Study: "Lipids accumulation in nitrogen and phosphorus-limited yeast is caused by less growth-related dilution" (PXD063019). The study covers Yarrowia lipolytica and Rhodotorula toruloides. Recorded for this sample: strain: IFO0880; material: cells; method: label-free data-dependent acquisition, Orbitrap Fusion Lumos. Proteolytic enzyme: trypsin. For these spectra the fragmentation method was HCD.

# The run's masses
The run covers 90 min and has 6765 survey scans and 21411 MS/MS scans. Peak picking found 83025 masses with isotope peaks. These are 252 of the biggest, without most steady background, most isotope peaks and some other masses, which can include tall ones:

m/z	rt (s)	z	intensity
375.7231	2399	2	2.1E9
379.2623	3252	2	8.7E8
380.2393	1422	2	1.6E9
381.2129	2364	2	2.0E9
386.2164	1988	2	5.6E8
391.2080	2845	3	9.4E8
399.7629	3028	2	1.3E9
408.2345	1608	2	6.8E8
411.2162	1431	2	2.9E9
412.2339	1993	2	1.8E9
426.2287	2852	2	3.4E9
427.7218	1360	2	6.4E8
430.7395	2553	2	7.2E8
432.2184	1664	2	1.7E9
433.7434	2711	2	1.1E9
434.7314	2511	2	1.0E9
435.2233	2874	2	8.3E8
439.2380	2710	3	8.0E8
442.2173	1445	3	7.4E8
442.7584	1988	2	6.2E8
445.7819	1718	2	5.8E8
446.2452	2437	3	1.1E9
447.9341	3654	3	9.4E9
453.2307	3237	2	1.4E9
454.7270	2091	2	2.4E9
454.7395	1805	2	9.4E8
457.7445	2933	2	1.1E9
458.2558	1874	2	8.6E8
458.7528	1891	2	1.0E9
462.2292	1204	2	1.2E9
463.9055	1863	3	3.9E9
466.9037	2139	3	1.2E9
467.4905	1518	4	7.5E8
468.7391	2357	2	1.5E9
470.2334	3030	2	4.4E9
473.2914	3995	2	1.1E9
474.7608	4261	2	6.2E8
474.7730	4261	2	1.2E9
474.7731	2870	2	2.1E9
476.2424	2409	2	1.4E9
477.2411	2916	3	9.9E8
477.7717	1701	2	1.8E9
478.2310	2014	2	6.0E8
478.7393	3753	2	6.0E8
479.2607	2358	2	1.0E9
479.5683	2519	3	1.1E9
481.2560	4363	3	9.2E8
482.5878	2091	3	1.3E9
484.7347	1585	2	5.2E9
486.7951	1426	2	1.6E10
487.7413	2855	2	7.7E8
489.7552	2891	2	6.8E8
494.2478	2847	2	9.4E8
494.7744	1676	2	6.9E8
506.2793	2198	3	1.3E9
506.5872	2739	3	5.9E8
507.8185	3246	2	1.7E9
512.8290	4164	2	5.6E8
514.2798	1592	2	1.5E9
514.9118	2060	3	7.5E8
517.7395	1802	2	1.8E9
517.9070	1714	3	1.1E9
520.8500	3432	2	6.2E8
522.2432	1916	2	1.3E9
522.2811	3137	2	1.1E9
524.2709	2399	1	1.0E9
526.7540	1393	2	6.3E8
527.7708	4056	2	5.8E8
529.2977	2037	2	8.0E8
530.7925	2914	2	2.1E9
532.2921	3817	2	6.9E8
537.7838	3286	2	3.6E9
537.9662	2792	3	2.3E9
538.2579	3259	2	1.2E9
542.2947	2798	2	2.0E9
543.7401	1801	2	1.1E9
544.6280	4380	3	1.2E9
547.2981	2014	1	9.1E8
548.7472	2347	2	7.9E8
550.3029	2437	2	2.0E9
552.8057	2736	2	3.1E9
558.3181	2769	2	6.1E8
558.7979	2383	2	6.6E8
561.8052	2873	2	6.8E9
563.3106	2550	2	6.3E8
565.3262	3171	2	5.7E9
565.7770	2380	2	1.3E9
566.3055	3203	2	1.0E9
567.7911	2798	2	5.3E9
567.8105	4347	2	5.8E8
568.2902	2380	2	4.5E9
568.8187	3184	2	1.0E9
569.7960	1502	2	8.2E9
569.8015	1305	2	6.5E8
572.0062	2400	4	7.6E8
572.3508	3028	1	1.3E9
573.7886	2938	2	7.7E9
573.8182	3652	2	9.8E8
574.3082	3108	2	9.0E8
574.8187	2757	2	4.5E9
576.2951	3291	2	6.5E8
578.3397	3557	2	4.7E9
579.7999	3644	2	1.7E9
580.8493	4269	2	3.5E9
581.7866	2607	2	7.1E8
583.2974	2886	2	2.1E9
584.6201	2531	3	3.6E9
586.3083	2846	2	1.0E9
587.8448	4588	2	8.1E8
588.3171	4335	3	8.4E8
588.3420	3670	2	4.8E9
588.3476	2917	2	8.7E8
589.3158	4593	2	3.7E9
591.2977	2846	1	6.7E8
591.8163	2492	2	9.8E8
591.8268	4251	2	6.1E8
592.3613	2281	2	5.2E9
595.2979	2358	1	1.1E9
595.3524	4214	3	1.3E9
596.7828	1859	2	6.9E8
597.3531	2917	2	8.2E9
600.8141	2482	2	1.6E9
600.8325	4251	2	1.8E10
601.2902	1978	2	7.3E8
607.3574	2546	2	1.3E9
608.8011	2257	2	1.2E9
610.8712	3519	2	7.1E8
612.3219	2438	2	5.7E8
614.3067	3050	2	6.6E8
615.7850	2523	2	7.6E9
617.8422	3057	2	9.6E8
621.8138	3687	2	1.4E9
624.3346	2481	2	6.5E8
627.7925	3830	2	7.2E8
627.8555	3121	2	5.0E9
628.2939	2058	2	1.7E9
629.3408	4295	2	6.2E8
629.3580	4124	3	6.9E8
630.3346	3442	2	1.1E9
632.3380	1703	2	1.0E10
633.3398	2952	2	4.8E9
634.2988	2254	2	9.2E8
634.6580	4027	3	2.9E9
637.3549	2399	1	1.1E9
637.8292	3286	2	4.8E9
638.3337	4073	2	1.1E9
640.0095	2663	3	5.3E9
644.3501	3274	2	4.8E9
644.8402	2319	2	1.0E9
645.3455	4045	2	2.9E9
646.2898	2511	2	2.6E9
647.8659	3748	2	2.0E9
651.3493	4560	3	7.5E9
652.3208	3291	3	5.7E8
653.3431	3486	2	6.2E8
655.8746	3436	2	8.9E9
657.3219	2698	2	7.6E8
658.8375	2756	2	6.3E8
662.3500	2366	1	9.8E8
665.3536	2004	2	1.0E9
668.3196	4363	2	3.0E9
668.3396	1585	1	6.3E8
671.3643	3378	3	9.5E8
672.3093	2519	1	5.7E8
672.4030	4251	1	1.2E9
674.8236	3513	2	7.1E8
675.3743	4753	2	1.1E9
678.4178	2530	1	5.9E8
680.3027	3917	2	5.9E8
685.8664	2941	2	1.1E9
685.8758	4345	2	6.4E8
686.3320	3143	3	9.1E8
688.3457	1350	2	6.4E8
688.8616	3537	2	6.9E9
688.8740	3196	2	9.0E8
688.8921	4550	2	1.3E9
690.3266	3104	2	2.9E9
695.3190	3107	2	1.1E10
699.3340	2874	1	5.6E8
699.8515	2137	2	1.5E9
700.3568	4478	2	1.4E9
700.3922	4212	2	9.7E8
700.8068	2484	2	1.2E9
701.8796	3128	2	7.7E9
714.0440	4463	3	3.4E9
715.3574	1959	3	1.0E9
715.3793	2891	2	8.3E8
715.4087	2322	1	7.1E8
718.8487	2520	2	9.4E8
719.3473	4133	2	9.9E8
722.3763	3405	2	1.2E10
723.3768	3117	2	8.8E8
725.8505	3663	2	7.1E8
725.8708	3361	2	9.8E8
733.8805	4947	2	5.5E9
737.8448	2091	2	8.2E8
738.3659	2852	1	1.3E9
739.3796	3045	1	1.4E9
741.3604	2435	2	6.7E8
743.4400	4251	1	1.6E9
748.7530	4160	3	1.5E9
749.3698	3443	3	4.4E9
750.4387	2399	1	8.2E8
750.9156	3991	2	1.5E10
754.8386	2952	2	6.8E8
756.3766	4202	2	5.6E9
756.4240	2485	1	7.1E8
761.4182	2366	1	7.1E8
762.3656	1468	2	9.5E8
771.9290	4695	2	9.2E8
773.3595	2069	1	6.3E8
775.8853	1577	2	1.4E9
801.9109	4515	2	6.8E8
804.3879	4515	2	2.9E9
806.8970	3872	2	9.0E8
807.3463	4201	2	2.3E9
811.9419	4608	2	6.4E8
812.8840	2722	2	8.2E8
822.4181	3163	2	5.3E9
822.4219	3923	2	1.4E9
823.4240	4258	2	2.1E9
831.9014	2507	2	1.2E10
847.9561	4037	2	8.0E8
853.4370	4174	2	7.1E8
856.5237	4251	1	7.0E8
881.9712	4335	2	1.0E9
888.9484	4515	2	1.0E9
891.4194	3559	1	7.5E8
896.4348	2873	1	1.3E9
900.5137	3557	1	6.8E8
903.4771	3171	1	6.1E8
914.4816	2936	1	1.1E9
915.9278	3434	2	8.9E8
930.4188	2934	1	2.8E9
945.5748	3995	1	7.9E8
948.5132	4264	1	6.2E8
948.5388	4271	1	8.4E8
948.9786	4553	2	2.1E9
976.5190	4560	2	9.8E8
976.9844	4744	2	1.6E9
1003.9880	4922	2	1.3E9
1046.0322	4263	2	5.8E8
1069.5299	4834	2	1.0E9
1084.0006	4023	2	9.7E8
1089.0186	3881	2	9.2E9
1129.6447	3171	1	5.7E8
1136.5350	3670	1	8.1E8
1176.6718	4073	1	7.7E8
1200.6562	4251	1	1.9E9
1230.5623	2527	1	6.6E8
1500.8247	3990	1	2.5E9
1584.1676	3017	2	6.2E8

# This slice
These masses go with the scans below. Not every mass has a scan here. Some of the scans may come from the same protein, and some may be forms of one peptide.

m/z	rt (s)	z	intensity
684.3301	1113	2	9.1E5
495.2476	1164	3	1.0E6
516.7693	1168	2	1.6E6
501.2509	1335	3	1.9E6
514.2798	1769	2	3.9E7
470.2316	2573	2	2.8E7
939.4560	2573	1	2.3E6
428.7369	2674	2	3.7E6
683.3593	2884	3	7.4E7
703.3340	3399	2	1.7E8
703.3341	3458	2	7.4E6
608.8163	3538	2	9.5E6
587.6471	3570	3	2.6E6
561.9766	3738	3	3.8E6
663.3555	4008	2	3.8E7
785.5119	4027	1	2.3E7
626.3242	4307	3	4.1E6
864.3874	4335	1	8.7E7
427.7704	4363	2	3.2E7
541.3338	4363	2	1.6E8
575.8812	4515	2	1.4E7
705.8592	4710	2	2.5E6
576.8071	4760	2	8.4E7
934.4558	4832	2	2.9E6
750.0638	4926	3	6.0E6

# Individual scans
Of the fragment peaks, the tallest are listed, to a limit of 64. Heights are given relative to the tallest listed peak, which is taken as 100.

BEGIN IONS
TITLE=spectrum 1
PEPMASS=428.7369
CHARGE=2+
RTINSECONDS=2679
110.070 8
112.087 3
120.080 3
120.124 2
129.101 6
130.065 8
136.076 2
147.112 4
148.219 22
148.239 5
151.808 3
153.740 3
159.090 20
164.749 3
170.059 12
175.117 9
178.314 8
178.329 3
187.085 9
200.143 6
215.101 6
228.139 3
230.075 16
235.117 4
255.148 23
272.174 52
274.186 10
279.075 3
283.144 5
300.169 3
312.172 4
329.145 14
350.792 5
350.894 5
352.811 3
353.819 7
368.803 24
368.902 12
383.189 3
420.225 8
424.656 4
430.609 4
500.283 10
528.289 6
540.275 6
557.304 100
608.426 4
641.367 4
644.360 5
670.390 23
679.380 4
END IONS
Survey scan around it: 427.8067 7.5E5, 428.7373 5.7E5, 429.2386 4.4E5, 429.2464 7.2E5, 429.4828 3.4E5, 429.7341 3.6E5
Putative peptide: WIGPEVR, near certain, 98%
Fragment matches:
m/z 557.304: y5
m/z 272.174: a2
m/z 670.390: y6
m/z 159.090: immonium W
m/z 274.186: y2
m/z 500.283: y4
m/z 175.117: y1
m/z 420.225: prec-NH3++
m/z 540.275: y5-NH3
m/z 383.189: internal GPEV
m/z 300.169: b2
m/z 112.087: immonium R-NH3

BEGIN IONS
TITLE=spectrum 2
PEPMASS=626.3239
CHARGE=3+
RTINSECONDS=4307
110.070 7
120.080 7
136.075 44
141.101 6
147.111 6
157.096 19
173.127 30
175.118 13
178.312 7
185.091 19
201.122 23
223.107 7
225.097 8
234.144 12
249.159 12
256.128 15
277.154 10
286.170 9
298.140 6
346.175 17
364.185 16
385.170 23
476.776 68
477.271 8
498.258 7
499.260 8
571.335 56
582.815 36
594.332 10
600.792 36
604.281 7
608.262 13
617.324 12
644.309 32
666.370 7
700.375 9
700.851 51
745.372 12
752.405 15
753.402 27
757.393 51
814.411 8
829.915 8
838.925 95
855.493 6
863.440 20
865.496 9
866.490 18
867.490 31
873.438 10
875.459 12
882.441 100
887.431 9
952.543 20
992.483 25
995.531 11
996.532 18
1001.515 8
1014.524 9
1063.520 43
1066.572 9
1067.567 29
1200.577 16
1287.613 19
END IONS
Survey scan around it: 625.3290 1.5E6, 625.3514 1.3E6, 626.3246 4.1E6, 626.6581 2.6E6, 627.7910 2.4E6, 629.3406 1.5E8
Putative peptide: LSYLLSHAEYEPWIR, near certain, 99%
Fragment matches:
m/z 882.441: y14++
m/z 838.925: y13++
m/z 571.335: y4
m/z 700.851: y11++
m/z 757.393: y12++
m/z 136.075: immonium Y
m/z 1063.520: y8
m/z 600.792: y9++
m/z 644.309: y10++
m/z 173.127: a2
m/z 992.483: y7
m/z 201.122: b2
m/z 863.440: y6
m/z 1287.613: y10
m/z 346.175: b3-H2O
m/z 1200.577: y9
m/z 364.185: b3
m/z 175.118: y1
m/z 249.159: internal YL-CO
m/z 873.438: y14-H2O++
m/z 277.154: internal YL
m/z 700.375: y5
m/z 1014.524: b9
m/z 286.170: y4++
m/z 477.271: b4
m/z 829.915: y13-H2O++
m/z 225.097: internal SH
m/z 110.070: immonium H

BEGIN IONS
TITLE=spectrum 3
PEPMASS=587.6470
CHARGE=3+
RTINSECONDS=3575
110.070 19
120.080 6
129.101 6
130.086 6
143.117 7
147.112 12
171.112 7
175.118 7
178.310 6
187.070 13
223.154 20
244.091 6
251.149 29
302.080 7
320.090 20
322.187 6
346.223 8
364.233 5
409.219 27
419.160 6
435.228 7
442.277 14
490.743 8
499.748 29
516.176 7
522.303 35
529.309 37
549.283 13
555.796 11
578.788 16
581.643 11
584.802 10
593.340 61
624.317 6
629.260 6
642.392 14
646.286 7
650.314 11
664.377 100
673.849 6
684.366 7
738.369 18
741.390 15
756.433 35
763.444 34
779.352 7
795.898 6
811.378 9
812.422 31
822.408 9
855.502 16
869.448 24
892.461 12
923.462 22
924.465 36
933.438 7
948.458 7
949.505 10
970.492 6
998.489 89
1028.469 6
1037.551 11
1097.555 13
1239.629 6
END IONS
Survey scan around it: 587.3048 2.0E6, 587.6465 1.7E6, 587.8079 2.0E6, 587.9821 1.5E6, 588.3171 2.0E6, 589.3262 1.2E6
Putative peptide: VRLEGEGAGEVAALSFR, near certain, 99%
Fragment matches:
m/z 664.377: y6
m/z 998.489: b10
m/z 593.340: y5
m/z 522.303: y4
m/z 763.444: y7
m/z 812.422: b8
m/z 499.748: b10++
m/z 409.219: y3
m/z 869.448: b9
m/z 741.390: b7
m/z 187.070: internal EG
m/z 549.283: b11++
m/z 1097.555: b11
m/z 581.643: prec-H2O+++
m/z 949.505: y9
m/z 584.802: b12++
m/z 490.743: b10-H2O++
m/z 175.118: y1
m/z 684.366: b6
m/z 143.117: internal VA-CO
m/z 435.228: b9++
m/z 171.112: internal VA
m/z 244.091: internal GEG
m/z 970.492: a10
m/z 322.187: y2
m/z 1239.629: b13
m/z 120.080: b2-NH3++

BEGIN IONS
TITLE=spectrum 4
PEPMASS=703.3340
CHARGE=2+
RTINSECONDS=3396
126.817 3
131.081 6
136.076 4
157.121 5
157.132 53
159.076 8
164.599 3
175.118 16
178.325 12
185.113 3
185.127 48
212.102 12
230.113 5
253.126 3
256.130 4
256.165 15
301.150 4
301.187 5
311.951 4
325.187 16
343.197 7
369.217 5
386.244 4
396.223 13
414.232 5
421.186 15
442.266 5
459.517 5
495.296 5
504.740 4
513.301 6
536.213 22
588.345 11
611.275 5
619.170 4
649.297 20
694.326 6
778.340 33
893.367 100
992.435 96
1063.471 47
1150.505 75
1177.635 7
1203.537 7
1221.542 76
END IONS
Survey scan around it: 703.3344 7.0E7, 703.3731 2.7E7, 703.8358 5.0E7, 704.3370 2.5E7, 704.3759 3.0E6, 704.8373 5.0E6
Putative peptide: ALASAVDEIDMDR, near certain, 99%
Fragment matches:
m/z 893.367: y7
m/z 992.435: y8
m/z 1221.542: y11
m/z 1150.505: y10
m/z 157.132: a2
m/z 185.127: b2
m/z 1063.471: y9
m/z 778.340: y6
m/z 536.213: y4
m/z 649.297: y5
m/z 175.118: y1
m/z 325.187: b4-H2O
m/z 421.186: y3
m/z 256.165: b3
m/z 396.223: b5-H2O
m/z 212.102: internal ASA-H2O
m/z 159.076: internal AS
m/z 1203.537: y11-H2O
m/z 343.197: b4
m/z 513.301: b6
m/z 694.326: prec-H2O++
m/z 131.081: internal AS-CO
m/z 611.275: y11++
m/z 414.232: b5
m/z 495.296: b6-H2O
m/z 230.113: internal ASA

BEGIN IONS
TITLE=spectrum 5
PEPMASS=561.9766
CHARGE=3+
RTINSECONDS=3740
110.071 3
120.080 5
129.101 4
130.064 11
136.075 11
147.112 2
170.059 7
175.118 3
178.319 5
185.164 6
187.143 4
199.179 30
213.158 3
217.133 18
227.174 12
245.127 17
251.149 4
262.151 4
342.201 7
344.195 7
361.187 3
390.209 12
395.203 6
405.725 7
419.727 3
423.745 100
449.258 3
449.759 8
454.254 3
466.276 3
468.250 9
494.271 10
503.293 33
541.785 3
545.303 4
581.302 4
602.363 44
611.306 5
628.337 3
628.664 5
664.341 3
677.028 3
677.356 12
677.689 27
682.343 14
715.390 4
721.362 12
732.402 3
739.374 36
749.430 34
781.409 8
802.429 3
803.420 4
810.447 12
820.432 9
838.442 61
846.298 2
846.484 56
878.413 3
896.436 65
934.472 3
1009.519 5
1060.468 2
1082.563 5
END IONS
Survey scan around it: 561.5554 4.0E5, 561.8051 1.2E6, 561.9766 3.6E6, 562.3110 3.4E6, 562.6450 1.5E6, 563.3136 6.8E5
Putative peptide: SLGHVSTGVPFVLQSR, near certain, 99%
Fragment matches:
m/z 423.745: y7++
m/z 838.442: b9
m/z 846.484: y7
m/z 602.363: y5
m/z 739.374: b8
m/z 749.430: y6
m/z 503.293: y4
m/z 245.127: y2-NH3
m/z 390.209: y3
m/z 721.362: b8-H2O
m/z 810.447: a9
m/z 494.271: b5
m/z 468.250: b10++
m/z 820.432: b9-H2O
m/z 344.195: internal VPF
m/z 185.164: internal VL-CO
m/z 395.203: b4
m/z 1082.563: b11
m/z 120.080: immonium F
m/z 581.302: b6
m/z 262.151: y2
m/z 110.071: immonium H
m/z 419.727: b9++
m/z 466.276: a5
m/z 213.158: internal VL
m/z 664.341: b7-H2O
m/z 541.785: b11++
m/z 361.187: b8-H2O++
m/z 732.402: y6-NH3
m/z 175.118: y1

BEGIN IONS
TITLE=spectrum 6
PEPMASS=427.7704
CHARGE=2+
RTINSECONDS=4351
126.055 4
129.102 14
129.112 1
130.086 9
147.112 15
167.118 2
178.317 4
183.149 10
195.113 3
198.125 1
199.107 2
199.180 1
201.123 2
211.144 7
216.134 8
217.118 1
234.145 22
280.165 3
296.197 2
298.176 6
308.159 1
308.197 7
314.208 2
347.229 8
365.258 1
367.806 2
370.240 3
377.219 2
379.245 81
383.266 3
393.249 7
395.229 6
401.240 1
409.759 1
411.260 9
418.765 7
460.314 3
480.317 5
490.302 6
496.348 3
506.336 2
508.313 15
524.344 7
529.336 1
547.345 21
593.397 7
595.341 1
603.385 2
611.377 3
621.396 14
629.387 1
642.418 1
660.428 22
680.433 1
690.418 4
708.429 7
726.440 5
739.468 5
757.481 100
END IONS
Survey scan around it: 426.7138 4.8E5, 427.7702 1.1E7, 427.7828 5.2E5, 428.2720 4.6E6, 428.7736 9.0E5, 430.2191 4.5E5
Putative peptide: PPLSILSK, near certain, 99%
Fragment matches:
m/z 757.481: y7
m/z 379.245: y7++
m/z 660.428: y6
m/z 234.145: y2
m/z 547.345: y5
m/z 147.112: y1
m/z 508.313: b5
m/z 129.102: y1-H2O
m/z 621.396: b6
m/z 183.149: internal PL-CO
m/z 130.086: y1-NH3
m/z 411.260: internal PLSI
m/z 216.134: y2-H2O
m/z 347.229: y3
m/z 308.197: b3
m/z 708.429: b7
m/z 524.344: internal PLSIL
m/z 418.765: prec-H2O++
m/z 211.144: internal PL
m/z 395.229: b4
m/z 298.176: internal PLS
m/z 490.302: b5-H2O
m/z 480.317: a5
m/z 739.468: y7-H2O
m/z 690.418: b7-H2O
m/z 370.240: y7-H2O++
m/z 280.165: internal PLS-H2O
m/z 611.377: internal PLSILS
m/z 460.314: y4
m/z 195.113: b2
m/z 167.118: a2
m/z 201.123: internal LS
m/z 377.219: b4-H2O
m/z 314.208: internal LSI
m/z 296.197: internal LSI-H2O
m/z 603.385: b6-H2O
m/z 642.418: y6-H2O
m/z 529.336: y5-H2O
m/z 217.118: y2-NH3
m/z 680.433: a7
m/z 401.240: internal SILS

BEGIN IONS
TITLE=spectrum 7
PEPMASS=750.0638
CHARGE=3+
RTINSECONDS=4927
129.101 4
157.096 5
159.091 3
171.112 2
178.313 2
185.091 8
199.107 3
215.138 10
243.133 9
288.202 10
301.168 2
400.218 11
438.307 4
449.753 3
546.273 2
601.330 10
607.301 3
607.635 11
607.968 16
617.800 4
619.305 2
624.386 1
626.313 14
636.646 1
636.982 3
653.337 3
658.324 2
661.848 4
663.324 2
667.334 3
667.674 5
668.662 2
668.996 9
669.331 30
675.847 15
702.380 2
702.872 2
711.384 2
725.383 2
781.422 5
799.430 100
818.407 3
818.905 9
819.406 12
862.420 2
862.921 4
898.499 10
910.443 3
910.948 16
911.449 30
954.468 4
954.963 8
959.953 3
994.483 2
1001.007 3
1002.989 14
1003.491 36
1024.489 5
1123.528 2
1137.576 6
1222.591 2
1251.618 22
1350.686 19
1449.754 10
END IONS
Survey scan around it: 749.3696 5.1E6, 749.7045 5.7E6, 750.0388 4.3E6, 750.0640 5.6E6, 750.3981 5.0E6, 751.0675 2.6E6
Putative peptide: KPVIWC[+125.0477]GDLNVVPTPTDIR, near certain, 99%
Fragment matches:
m/z 799.430: y7
m/z 1251.618: b10
m/z 1350.686: b11
m/z 675.847: b11++
m/z 626.313: b10++
m/z 400.218: y7++
m/z 1449.754: b12
m/z 898.499: y8
m/z 601.330: y5
m/z 288.202: y2
m/z 1137.576: b9
m/z 1024.489: b8
m/z 781.422: y7-H2O
m/z 661.848: y12-NH3++
m/z 617.800: b10-NH3++
m/z 438.307: b4
m/z 667.334: b11-NH3++
m/z 199.107: internal PT
m/z 449.753: y8++
m/z 159.091: immonium W
m/z 301.168: y5++
m/z 171.112: internal PT-CO
m/z 725.383: b12++
m/z 702.380: y6
m/z 624.386: b5

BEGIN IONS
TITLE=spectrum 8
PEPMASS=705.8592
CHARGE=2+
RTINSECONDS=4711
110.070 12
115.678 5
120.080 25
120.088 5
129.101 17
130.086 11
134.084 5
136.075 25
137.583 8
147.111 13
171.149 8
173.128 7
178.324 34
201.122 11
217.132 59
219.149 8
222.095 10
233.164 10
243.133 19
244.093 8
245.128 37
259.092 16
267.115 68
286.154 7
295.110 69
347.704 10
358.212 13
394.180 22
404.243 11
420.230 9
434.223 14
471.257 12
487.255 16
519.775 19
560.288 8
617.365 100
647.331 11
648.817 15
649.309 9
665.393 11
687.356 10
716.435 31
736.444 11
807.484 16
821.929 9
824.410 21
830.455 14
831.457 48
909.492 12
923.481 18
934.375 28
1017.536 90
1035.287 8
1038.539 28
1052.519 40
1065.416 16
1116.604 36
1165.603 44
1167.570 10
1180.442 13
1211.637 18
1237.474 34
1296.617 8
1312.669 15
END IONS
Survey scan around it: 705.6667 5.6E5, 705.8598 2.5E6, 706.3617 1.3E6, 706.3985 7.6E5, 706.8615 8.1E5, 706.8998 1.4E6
Putative peptide: MYVWDVPPYIK, near certain, 99%
Fragment matches:
m/z 617.365: y5
m/z 1017.536: y8
m/z 295.110: b2
m/z 267.115: a2
m/z 831.457: y7
m/z 1116.604: y9
m/z 716.435: y6
m/z 136.075: immonium Y
m/z 394.180: b3
m/z 129.101: y1-H2O
m/z 147.111: y1
m/z 471.257: internal PPYI
m/z 130.086: y1-NH3

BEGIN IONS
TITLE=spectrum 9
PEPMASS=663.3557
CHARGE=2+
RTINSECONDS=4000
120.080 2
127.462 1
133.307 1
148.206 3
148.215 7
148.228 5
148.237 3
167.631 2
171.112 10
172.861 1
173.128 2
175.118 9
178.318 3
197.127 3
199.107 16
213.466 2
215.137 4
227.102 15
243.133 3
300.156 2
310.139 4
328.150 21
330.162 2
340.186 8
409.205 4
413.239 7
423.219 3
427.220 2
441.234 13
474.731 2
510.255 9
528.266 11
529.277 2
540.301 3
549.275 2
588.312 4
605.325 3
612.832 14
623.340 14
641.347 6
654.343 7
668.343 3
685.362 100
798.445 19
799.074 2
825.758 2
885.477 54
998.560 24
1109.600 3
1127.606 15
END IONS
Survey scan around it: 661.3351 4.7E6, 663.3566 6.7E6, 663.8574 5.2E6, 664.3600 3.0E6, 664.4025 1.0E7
Putative peptide: TPELSLPALNDR, near certain, 99%
Fragment matches:
m/z 685.362: y6
m/z 885.477: y8
m/z 998.560: y9
m/z 328.150: b3
m/z 798.445: y7
m/z 199.107: b2
m/z 1127.606: y10
m/z 227.102: internal PE
m/z 623.340: b6-H2O
m/z 612.832: y11++
m/z 441.234: b4
m/z 528.266: b5
m/z 171.112: a2
m/z 510.255: b5-H2O
m/z 175.118: y1
m/z 340.186: internal PEL
m/z 413.239: a4
m/z 641.347: b6
m/z 310.139: b3-H2O
m/z 215.137: internal EL-CO
m/z 588.312: y5
m/z 423.219: b4-H2O
m/z 1109.600: y10-H2O
m/z 540.301: internal PELSL
m/z 243.133: internal EL
m/z 427.220: internal PELS
m/z 300.156: a3

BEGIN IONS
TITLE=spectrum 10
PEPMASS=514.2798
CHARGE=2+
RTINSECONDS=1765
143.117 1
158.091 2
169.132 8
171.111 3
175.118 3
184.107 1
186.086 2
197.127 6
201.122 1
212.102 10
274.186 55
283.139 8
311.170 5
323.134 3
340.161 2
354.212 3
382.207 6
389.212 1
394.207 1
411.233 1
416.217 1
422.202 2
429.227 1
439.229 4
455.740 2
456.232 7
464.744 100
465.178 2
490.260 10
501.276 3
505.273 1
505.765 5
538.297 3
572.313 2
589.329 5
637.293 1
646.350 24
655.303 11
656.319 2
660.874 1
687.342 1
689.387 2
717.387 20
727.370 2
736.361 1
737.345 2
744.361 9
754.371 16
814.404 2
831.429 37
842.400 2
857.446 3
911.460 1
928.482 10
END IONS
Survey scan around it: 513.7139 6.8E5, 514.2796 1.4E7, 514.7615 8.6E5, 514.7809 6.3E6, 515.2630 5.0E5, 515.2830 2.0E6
Putative peptide: VPNAGVTDVR, near certain, 99%
Fragment matches:
m/z 464.744: y9++
m/z 274.186: y2
m/z 831.429: y8
m/z 646.350: y6
m/z 717.387: y7
m/z 754.371: b8
m/z 490.260: y4
m/z 212.102: internal PN
m/z 928.482: y9
m/z 169.132: a2
m/z 283.139: internal PNA
m/z 456.232: y9-NH3++
m/z 197.127: b2
m/z 382.207: b4
m/z 589.329: y5
m/z 505.765: prec-NH3++
m/z 311.170: b3
m/z 439.229: b5
m/z 175.118: y1
m/z 538.297: b6
m/z 354.212: a4
m/z 814.404: y8-NH3
m/z 422.202: b5-NH3
m/z 455.740: y9-H2O++
m/z 186.086: internal NA
m/z 737.345: b8-NH3
m/z 158.091: y1-NH3
m/z 340.161: internal PNAG
m/z 389.212: y3
m/z 736.361: b8-H2O
m/z 201.122: internal VT
m/z 505.273: prec-H2O++
m/z 416.217: y8++
m/z 411.233: a5
m/z 184.107: internal PN-CO
m/z 911.460: y9-NH3

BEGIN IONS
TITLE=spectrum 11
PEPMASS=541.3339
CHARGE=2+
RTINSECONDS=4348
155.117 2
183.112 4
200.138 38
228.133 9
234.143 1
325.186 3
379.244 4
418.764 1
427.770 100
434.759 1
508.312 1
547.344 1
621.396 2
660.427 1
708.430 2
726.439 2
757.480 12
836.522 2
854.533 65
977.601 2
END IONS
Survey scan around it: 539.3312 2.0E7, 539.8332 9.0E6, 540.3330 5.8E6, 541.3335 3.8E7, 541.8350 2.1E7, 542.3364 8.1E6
Relative to scan 6, the neutral mass is about 227.13 Da heavier. The two peak together, so the shorter may have broken off the longer in the ion source. Recurring here: scan 6's y2, y5, y6, y7 and y7++.
Putative peptide: NLPPLSILSK, near certain, 99%
Fragment matches:
m/z 427.770: y8++
m/z 854.533: y8
m/z 200.138: a2
m/z 757.480: y7
m/z 228.133: b2
m/z 379.244: y7++
m/z 325.186: b3
m/z 621.396: internal PPLSIL
m/z 836.522: y8-H2O
m/z 508.312: internal PPLSI
m/z 547.344: y5
m/z 234.143: y2
m/z 660.427: y6
m/z 418.764: y8-H2O++

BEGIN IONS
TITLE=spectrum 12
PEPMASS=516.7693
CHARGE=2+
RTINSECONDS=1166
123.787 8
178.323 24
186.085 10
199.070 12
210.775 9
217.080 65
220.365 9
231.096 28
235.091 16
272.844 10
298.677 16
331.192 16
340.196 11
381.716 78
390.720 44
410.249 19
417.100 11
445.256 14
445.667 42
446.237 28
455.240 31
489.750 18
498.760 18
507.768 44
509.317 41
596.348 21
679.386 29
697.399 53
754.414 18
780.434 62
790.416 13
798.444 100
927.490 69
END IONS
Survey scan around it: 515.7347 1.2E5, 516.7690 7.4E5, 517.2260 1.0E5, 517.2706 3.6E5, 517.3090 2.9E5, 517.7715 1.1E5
Putative peptide: RPGVVSTTES, near certain, 99%
Fragment matches:
m/z 798.444: b8
m/z 927.490: b9
m/z 217.080: y2-H2O
m/z 780.434: b8-H2O
m/z 697.399: b7
m/z 507.768: prec-H2O++
m/z 390.720: b8-H2O++
m/z 509.317: b5
m/z 455.240: b9-H2O++
m/z 679.386: b7-H2O
m/z 231.096: internal TE
m/z 596.348: b6
m/z 410.249: b4
m/z 235.091: y2
m/z 298.677: b6++
m/z 340.196: b7-H2O++

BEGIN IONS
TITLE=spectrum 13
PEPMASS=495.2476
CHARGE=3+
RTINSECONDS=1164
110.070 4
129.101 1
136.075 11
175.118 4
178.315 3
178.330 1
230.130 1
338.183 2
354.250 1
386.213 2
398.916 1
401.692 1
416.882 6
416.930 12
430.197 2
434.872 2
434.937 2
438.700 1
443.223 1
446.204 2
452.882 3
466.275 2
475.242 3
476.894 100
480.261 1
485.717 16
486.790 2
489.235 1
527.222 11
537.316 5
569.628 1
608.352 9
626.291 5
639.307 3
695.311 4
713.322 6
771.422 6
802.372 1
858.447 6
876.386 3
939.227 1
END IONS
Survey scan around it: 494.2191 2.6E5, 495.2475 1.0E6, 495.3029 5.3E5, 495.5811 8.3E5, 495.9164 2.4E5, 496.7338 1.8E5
Putative peptide: RD[-18.0106]GSEVSYAAYRK, toss-up, 40%; else RDGS[-18.0106]EVSYAAYRK, long shot, 30%; else RDGSE[-18.0106]VSYAAYRK, long shot, 20%
Localization is not certain.
Fragment matches for the first candidate:
m/z 527.222: b5
m/z 136.075: immonium Y
m/z 608.352: y5
m/z 771.422: y6
m/z 713.322: b7
m/z 858.447: y7
m/z 537.316: y4
m/z 626.291: b6
m/z 695.311: b7-H2O
m/z 876.386: b8
m/z 466.275: y3
m/z 386.213: y6++
m/z 129.101: y1-H2O
m/z 438.700: b8++

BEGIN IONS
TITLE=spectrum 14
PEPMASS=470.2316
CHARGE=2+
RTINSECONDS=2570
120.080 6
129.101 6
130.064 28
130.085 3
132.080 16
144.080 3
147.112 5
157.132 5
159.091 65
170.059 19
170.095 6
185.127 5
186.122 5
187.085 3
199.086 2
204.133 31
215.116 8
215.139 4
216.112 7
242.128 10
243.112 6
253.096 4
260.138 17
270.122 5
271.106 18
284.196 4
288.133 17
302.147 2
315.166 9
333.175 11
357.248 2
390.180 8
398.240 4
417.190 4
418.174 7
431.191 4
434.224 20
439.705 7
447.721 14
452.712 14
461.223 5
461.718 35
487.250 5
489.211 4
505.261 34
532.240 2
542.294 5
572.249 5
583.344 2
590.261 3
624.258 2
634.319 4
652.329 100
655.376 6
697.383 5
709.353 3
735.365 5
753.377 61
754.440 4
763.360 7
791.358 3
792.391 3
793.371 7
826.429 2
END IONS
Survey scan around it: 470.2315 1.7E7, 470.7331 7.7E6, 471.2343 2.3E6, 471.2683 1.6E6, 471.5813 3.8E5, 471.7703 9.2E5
Putative peptide: WTFATEGK, near certain, 99%
Fragment matches:
m/z 652.329: y6
m/z 159.091: immonium W
m/z 753.377: y7
m/z 461.718: prec-NH3++
m/z 505.261: y5
m/z 204.133: y2
m/z 434.224: y4
m/z 260.138: a2
m/z 288.133: b2
m/z 333.175: y3
m/z 315.166: y3-H2O
m/z 129.101: y1-H2O
m/z 120.080: immonium F
m/z 270.122: b2-H2O
m/z 735.365: y7-H2O
m/z 147.112: y1
m/z 487.250: y5-H2O
m/z 186.122: y2-H2O
m/z 461.223: prec-H2O++
m/z 634.319: y6-H2O
m/z 417.190: b3-H2O
m/z 130.085: y1-NH3

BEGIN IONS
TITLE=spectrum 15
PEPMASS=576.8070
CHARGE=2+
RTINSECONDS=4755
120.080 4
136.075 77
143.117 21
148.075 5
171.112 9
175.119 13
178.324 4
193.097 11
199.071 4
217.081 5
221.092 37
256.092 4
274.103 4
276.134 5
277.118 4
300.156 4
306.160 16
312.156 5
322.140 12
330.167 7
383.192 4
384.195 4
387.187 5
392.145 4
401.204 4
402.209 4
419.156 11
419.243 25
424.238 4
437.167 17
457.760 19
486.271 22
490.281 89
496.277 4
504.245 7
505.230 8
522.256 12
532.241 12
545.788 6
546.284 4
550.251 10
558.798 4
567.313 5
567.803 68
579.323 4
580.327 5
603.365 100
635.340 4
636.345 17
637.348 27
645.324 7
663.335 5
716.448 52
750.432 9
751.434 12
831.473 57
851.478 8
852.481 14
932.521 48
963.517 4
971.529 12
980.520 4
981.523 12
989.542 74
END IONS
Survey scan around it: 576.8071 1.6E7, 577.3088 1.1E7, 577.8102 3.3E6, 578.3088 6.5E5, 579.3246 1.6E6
Putative peptide: YGTDLLALMR, near certain, 99%
Fragment matches:
m/z 603.365: y5
m/z 490.281: y4
m/z 136.075: immonium Y
m/z 989.542: y9
m/z 567.803: prec-H2O++
m/z 831.473: y7
m/z 716.448: y6
m/z 932.521: y8
m/z 221.092: b2
m/z 419.243: y3
m/z 486.271: y9-H2O++
m/z 457.760: y8-H2O++
m/z 437.167: b4
m/z 306.160: y2
m/z 175.119: y1
m/z 971.529: y9-H2O
m/z 322.140: b3
m/z 532.241: b5-H2O
m/z 522.256: a5
m/z 419.156: b4-H2O
m/z 193.097: a2
m/z 550.251: b5
m/z 645.324: b6-H2O
m/z 330.167: internal TDL
m/z 217.081: internal TD
m/z 312.156: internal TDL-H2O
m/z 663.335: b6
m/z 387.187: internal GTDL
m/z 199.071: internal TD-H2O
m/z 635.340: a6
m/z 274.103: internal GTD
m/z 256.092: internal GTD-H2O

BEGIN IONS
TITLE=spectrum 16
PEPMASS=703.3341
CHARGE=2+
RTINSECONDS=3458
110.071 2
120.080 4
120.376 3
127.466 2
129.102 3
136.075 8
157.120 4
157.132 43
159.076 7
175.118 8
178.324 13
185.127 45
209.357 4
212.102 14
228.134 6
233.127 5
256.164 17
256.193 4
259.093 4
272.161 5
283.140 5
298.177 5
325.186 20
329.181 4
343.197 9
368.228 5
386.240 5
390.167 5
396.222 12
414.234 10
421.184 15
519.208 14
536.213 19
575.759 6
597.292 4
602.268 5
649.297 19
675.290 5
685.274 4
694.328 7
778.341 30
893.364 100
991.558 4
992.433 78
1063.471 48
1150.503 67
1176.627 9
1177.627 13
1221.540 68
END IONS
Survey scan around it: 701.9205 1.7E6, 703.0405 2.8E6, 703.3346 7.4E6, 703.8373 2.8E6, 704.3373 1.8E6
The same precursor as scan 4. Shared peaks include scan 4's y4, y5, y6, y7, y8, y9, y10 and y11.
Putative peptide: ALASAVDEIDMDR, near certain, 99%
Fragment matches:
m/z 893.364: y7
m/z 992.433: y8
m/z 1221.540: y11
m/z 1150.503: y10
m/z 1063.471: y9
m/z 185.127: b2
m/z 157.132: a2
m/z 778.341: y6
m/z 325.186: b4-H2O
m/z 649.297: y5
m/z 536.213: y4
m/z 256.164: b3
m/z 421.184: y3
m/z 396.222: b5-H2O
m/z 414.234: b5
m/z 343.197: b4
m/z 175.118: y1
m/z 694.328: prec-H2O++
m/z 159.076: internal AS
m/z 575.759: y10++
m/z 272.161: internal LAS
m/z 602.268: y11-H2O++
m/z 386.240: a5
m/z 329.181: internal ASAV

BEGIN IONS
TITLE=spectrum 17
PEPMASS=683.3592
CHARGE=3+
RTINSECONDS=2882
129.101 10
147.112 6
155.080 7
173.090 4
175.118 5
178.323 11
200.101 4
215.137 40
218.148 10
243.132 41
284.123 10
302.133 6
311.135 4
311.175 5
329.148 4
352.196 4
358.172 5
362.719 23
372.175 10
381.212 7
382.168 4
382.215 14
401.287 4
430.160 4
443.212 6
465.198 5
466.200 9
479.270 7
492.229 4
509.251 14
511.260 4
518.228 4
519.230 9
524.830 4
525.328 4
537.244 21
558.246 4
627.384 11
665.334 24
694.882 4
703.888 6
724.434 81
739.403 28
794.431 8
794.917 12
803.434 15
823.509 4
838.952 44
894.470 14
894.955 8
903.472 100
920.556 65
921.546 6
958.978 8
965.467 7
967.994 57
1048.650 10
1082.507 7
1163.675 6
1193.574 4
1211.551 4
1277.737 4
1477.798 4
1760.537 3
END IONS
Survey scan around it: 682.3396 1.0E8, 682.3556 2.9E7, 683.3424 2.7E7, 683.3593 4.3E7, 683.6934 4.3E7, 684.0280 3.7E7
Putative peptide: IEEAQAENDKPVPPEIIR, near certain, 99%
Fragment matches:
m/z 903.472: y16++
m/z 724.434: y6
m/z 920.556: y8
m/z 967.994: y17++
m/z 838.952: y15++
m/z 243.132: b2
m/z 215.137: a2
m/z 739.403: y13++
m/z 362.719: y6++
m/z 803.434: y14++
m/z 894.470: y16-H2O++
m/z 794.917: y14-NH3++
m/z 627.384: y5
m/z 1048.650: y9
m/z 372.175: b3
m/z 958.978: y17-H2O++
m/z 794.431: y14-H2O++
m/z 894.955: y16-NH3++
m/z 703.888: y12++
m/z 1163.675: y10
m/z 443.212: b4
m/z 175.118: y1
m/z 358.172: internal NDK
m/z 200.101: internal AQ
m/z 694.882: y12-H2O++
m/z 525.328: y9++ M+1
m/z 823.509: y7
m/z 524.830: y9++
m/z 1477.798: y13
m/z 401.287: y3

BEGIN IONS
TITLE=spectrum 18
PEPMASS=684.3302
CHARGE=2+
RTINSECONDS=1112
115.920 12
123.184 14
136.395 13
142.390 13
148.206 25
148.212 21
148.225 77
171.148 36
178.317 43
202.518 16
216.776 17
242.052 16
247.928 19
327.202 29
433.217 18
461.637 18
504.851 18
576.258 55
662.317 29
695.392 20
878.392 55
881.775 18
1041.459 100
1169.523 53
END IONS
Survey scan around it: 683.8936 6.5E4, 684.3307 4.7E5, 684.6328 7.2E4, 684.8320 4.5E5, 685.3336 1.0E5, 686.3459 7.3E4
Putative peptide: VVQYSETQGSNR, very likely, 90%
Fragment matches:
m/z 1041.459: y9
m/z 878.392: y8
m/z 576.258: y10-H2O++
m/z 1169.523: y10
m/z 171.148: a2
m/z 327.202: b3
m/z 662.317: y6
m/z 433.217: y4

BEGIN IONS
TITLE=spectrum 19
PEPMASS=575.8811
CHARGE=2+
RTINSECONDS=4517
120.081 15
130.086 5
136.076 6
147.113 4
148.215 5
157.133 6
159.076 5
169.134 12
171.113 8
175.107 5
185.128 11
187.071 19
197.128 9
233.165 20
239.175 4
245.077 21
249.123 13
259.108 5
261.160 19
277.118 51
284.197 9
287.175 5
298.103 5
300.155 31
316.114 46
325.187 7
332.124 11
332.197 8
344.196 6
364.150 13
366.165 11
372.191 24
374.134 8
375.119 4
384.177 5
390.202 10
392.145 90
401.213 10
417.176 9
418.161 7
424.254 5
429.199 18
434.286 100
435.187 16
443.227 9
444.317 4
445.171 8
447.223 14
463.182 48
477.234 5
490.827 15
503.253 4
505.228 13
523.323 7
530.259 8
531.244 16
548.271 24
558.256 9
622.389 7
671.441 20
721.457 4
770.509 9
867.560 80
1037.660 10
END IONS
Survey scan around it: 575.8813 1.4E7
Putative peptide: LGLPVQVVVVK, near certain, 99%
Fragment matches:
m/z 434.286: y8++
m/z 867.560: y8
m/z 671.441: y6
m/z 490.827: y9++
m/z 1037.660: y10
m/z 770.509: y7
m/z 284.197: b3
m/z 171.113: b2
m/z 622.389: internal PVQVVV
m/z 325.187: internal PVQ
m/z 523.323: internal PVQVV
m/z 130.086: y1-NH3
m/z 424.254: internal PVQV
m/z 147.113: y1
m/z 444.317: y4

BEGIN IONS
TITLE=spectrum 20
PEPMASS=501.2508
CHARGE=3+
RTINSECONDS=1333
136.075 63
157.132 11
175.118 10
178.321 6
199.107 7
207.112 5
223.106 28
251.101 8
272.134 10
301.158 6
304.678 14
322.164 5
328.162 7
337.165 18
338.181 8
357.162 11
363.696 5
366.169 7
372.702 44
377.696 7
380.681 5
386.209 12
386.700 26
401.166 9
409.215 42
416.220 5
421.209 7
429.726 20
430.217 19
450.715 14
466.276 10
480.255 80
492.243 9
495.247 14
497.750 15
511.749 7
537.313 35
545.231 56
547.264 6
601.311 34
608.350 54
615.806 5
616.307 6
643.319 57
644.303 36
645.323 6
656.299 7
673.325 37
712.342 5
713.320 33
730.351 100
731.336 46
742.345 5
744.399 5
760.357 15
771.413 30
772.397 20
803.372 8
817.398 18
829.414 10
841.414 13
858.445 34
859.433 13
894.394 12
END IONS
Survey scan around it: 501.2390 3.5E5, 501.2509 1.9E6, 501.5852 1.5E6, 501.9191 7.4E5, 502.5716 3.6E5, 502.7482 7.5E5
Putative peptide: RDGSEVSYAAYRK, near certain, 99%
Fragment matches:
m/z 136.075: immonium Y
m/z 545.231: b5
m/z 608.350: y5
m/z 731.336: b7
m/z 673.325: y12++
m/z 644.303: b6
m/z 537.313: y4
m/z 858.445: y7
m/z 713.320: b7-H2O
m/z 771.413: y6
m/z 223.106: internal SY-CO
m/z 429.726: y7++
m/z 495.247: prec-H2O+++
m/z 304.678: y5++
m/z 841.414: y7-NH3
m/z 386.209: y6++
m/z 894.394: b8
m/z 357.162: b7-H2O++
m/z 272.134: b2
m/z 466.276: y3
m/z 251.101: internal SY
m/z 377.696: y6-NH3++
m/z 421.209: y7-NH3++
m/z 366.169: b7++
m/z 616.307: a6
m/z 301.158: a3
m/z 615.806: y11++

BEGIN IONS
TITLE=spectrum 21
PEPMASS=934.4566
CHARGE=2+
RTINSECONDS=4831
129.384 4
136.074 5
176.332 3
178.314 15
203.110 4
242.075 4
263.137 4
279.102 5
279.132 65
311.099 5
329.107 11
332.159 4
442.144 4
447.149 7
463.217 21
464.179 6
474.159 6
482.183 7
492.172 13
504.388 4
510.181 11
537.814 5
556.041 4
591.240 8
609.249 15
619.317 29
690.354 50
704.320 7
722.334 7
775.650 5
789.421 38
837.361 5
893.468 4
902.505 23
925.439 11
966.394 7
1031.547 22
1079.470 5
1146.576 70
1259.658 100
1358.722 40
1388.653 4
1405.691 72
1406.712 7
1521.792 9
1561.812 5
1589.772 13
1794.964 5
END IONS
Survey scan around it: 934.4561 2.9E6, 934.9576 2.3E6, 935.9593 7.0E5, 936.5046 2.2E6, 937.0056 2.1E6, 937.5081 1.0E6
Putative peptide: unassigned

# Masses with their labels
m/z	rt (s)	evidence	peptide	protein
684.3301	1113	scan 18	VVQYSETQGSNR	Large ribosomal subunit protein mL43 (A0A0K3CSD2)
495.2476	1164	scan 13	RD[-18.0106]GSEVSYAAYRK (site uncertain)	BY PROTMAP: gi|472587165|gb|EMS24664.1| zinc metalloprotease [Rhodosporidium toruloides NP11] gi|647394648|emb|CDR35881.1| RHTO0S01e09296g1_1 [Rhodosporidium toruloides] (A0A0K3CA83)
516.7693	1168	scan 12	RPGVVSTTES	Large ribosomal subunit protein mL43 (A0A0K3CSD2)
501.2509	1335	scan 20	RDGSEVSYAAYRK	BY PROTMAP: gi|472587165|gb|EMS24664.1| zinc metalloprotease [Rhodosporidium toruloides NP11] gi|647394648|emb|CDR35881.1| RHTO0S01e09296g1_1 [Rhodosporidium toruloides] (A0A0K3CA83)
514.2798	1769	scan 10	VPNAGVTDVR	Putative WD-repeat protein (A0A0K3CKL5)
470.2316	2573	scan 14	WTFATEGK	Putative WD-repeat protein (A0A0K3CKL5)
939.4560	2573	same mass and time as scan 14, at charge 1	WTFATEGK	Putative WD-repeat protein (A0A0K3CKL5)
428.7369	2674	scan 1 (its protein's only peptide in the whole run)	WIGPEVR	FGENESH: predicted gene_18.20 protein (A0A0K3CR79) (rests on one peptide)
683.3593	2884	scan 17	IEEAQAENDKPVPPEIIR	BY PROTMAP: gi|472587165|gb|EMS24664.1| zinc metalloprotease [Rhodosporidium toruloides NP11] gi|647394648|emb|CDR35881.1| RHTO0S01e09296g1_1 [Rhodosporidium toruloides] (A0A0K3CA83)
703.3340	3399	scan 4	ALASAVDEIDMDR	BY PROTMAP: gi|472587165|gb|EMS24664.1| zinc metalloprotease [Rhodosporidium toruloides NP11] gi|647394648|emb|CDR35881.1| RHTO0S01e09296g1_1 [Rhodosporidium toruloides] (A0A0K3CA83)
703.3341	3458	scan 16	ALASAVDEIDMDR	BY PROTMAP: gi|472587165|gb|EMS24664.1| zinc metalloprotease [Rhodosporidium toruloides NP11] gi|647394648|emb|CDR35881.1| RHTO0S01e09296g1_1 [Rhodosporidium toruloides] (A0A0K3CA83)
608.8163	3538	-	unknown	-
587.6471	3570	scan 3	VRLEGEGAGEVAALSFR	Putative WD-repeat protein (A0A0K3CKL5)
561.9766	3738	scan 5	SLGHVSTGVPFVLQSR	Putative WD-repeat protein (A0A0K3CKL5)
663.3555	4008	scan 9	TPELSLPALNDR	DNA-(apurinic or apyrimidinic site) endonuclease (A0A2T0A737)
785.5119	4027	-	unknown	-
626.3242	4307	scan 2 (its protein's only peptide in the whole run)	LSYLLSHAEYEPWIR	a variant or close relative of AarF domain-containing kinase (A0A511K9Y4) (rests on one peptide)
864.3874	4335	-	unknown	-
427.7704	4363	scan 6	PPLSILSK	Large ribosomal subunit protein mL43 (A0A0K3CSD2)
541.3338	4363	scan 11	NLPPLSILSK	Large ribosomal subunit protein mL43 (A0A0K3CSD2)
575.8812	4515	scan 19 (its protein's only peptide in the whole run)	LGLPVQVVVVK	SUN domain-containing protein (A0A0K3C7D1) (rests on one peptide)
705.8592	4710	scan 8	MYVWDVPPYIK	Putative WD-repeat protein (A0A0K3CKL5)
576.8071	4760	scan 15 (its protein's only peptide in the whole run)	YGTDLLALMR	RHTO0S27e01662g1_1 (A0A061BJE2) (rests on one peptide)
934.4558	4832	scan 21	unknown	-
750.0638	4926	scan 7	KPVIWC[+125.0477]GDLNVVPTPTDIR	DNA-(apurinic or apyrimidinic site) endonuclease (A0A2T0A737)

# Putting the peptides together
- Scans 3, 5, 8, 10 and 14: 5 peptides of Putative WD-repeat protein (FGENESH: predicted gene_6.534, A0A0K3CKL5). These scans cover residues 34-49, 196-206, 336-352, 537-544 and 582-591 of its 1012 residues.
- Scans 4, 13, 16, 17 and 20: 3 peptides of BY PROTMAP: gi|472587165|gb|EMS24664.1| zinc metalloprotease [Rhodosporidium toruloides NP11] gi|647394648|emb|CDR35881.1| RHTO0S01e09296g1_1 [Rhodosporidium toruloides] (FGENESH: predicted gene_2.470, A0A0K3CA83). These scans cover residues 392-404, 522-539 and 717-729 of its 1066 residues.
- Scans 6, 11, 12 and 18: 4 peptides of Large ribosomal subunit protein mL43 (FGENESH: predicted gene_17.149, A0A0K3CSD2). These scans cover residues 33-44, 95-104 and 121-130 of its 146 residues.
- Scans 7 and 9: 2 peptides of DNA-(apurinic or apyrimidinic site) endonuclease (AAT19DRAFT_15384, A0A2T0A737). These scans cover residues 553-564 and 657-675 of its 782 residues.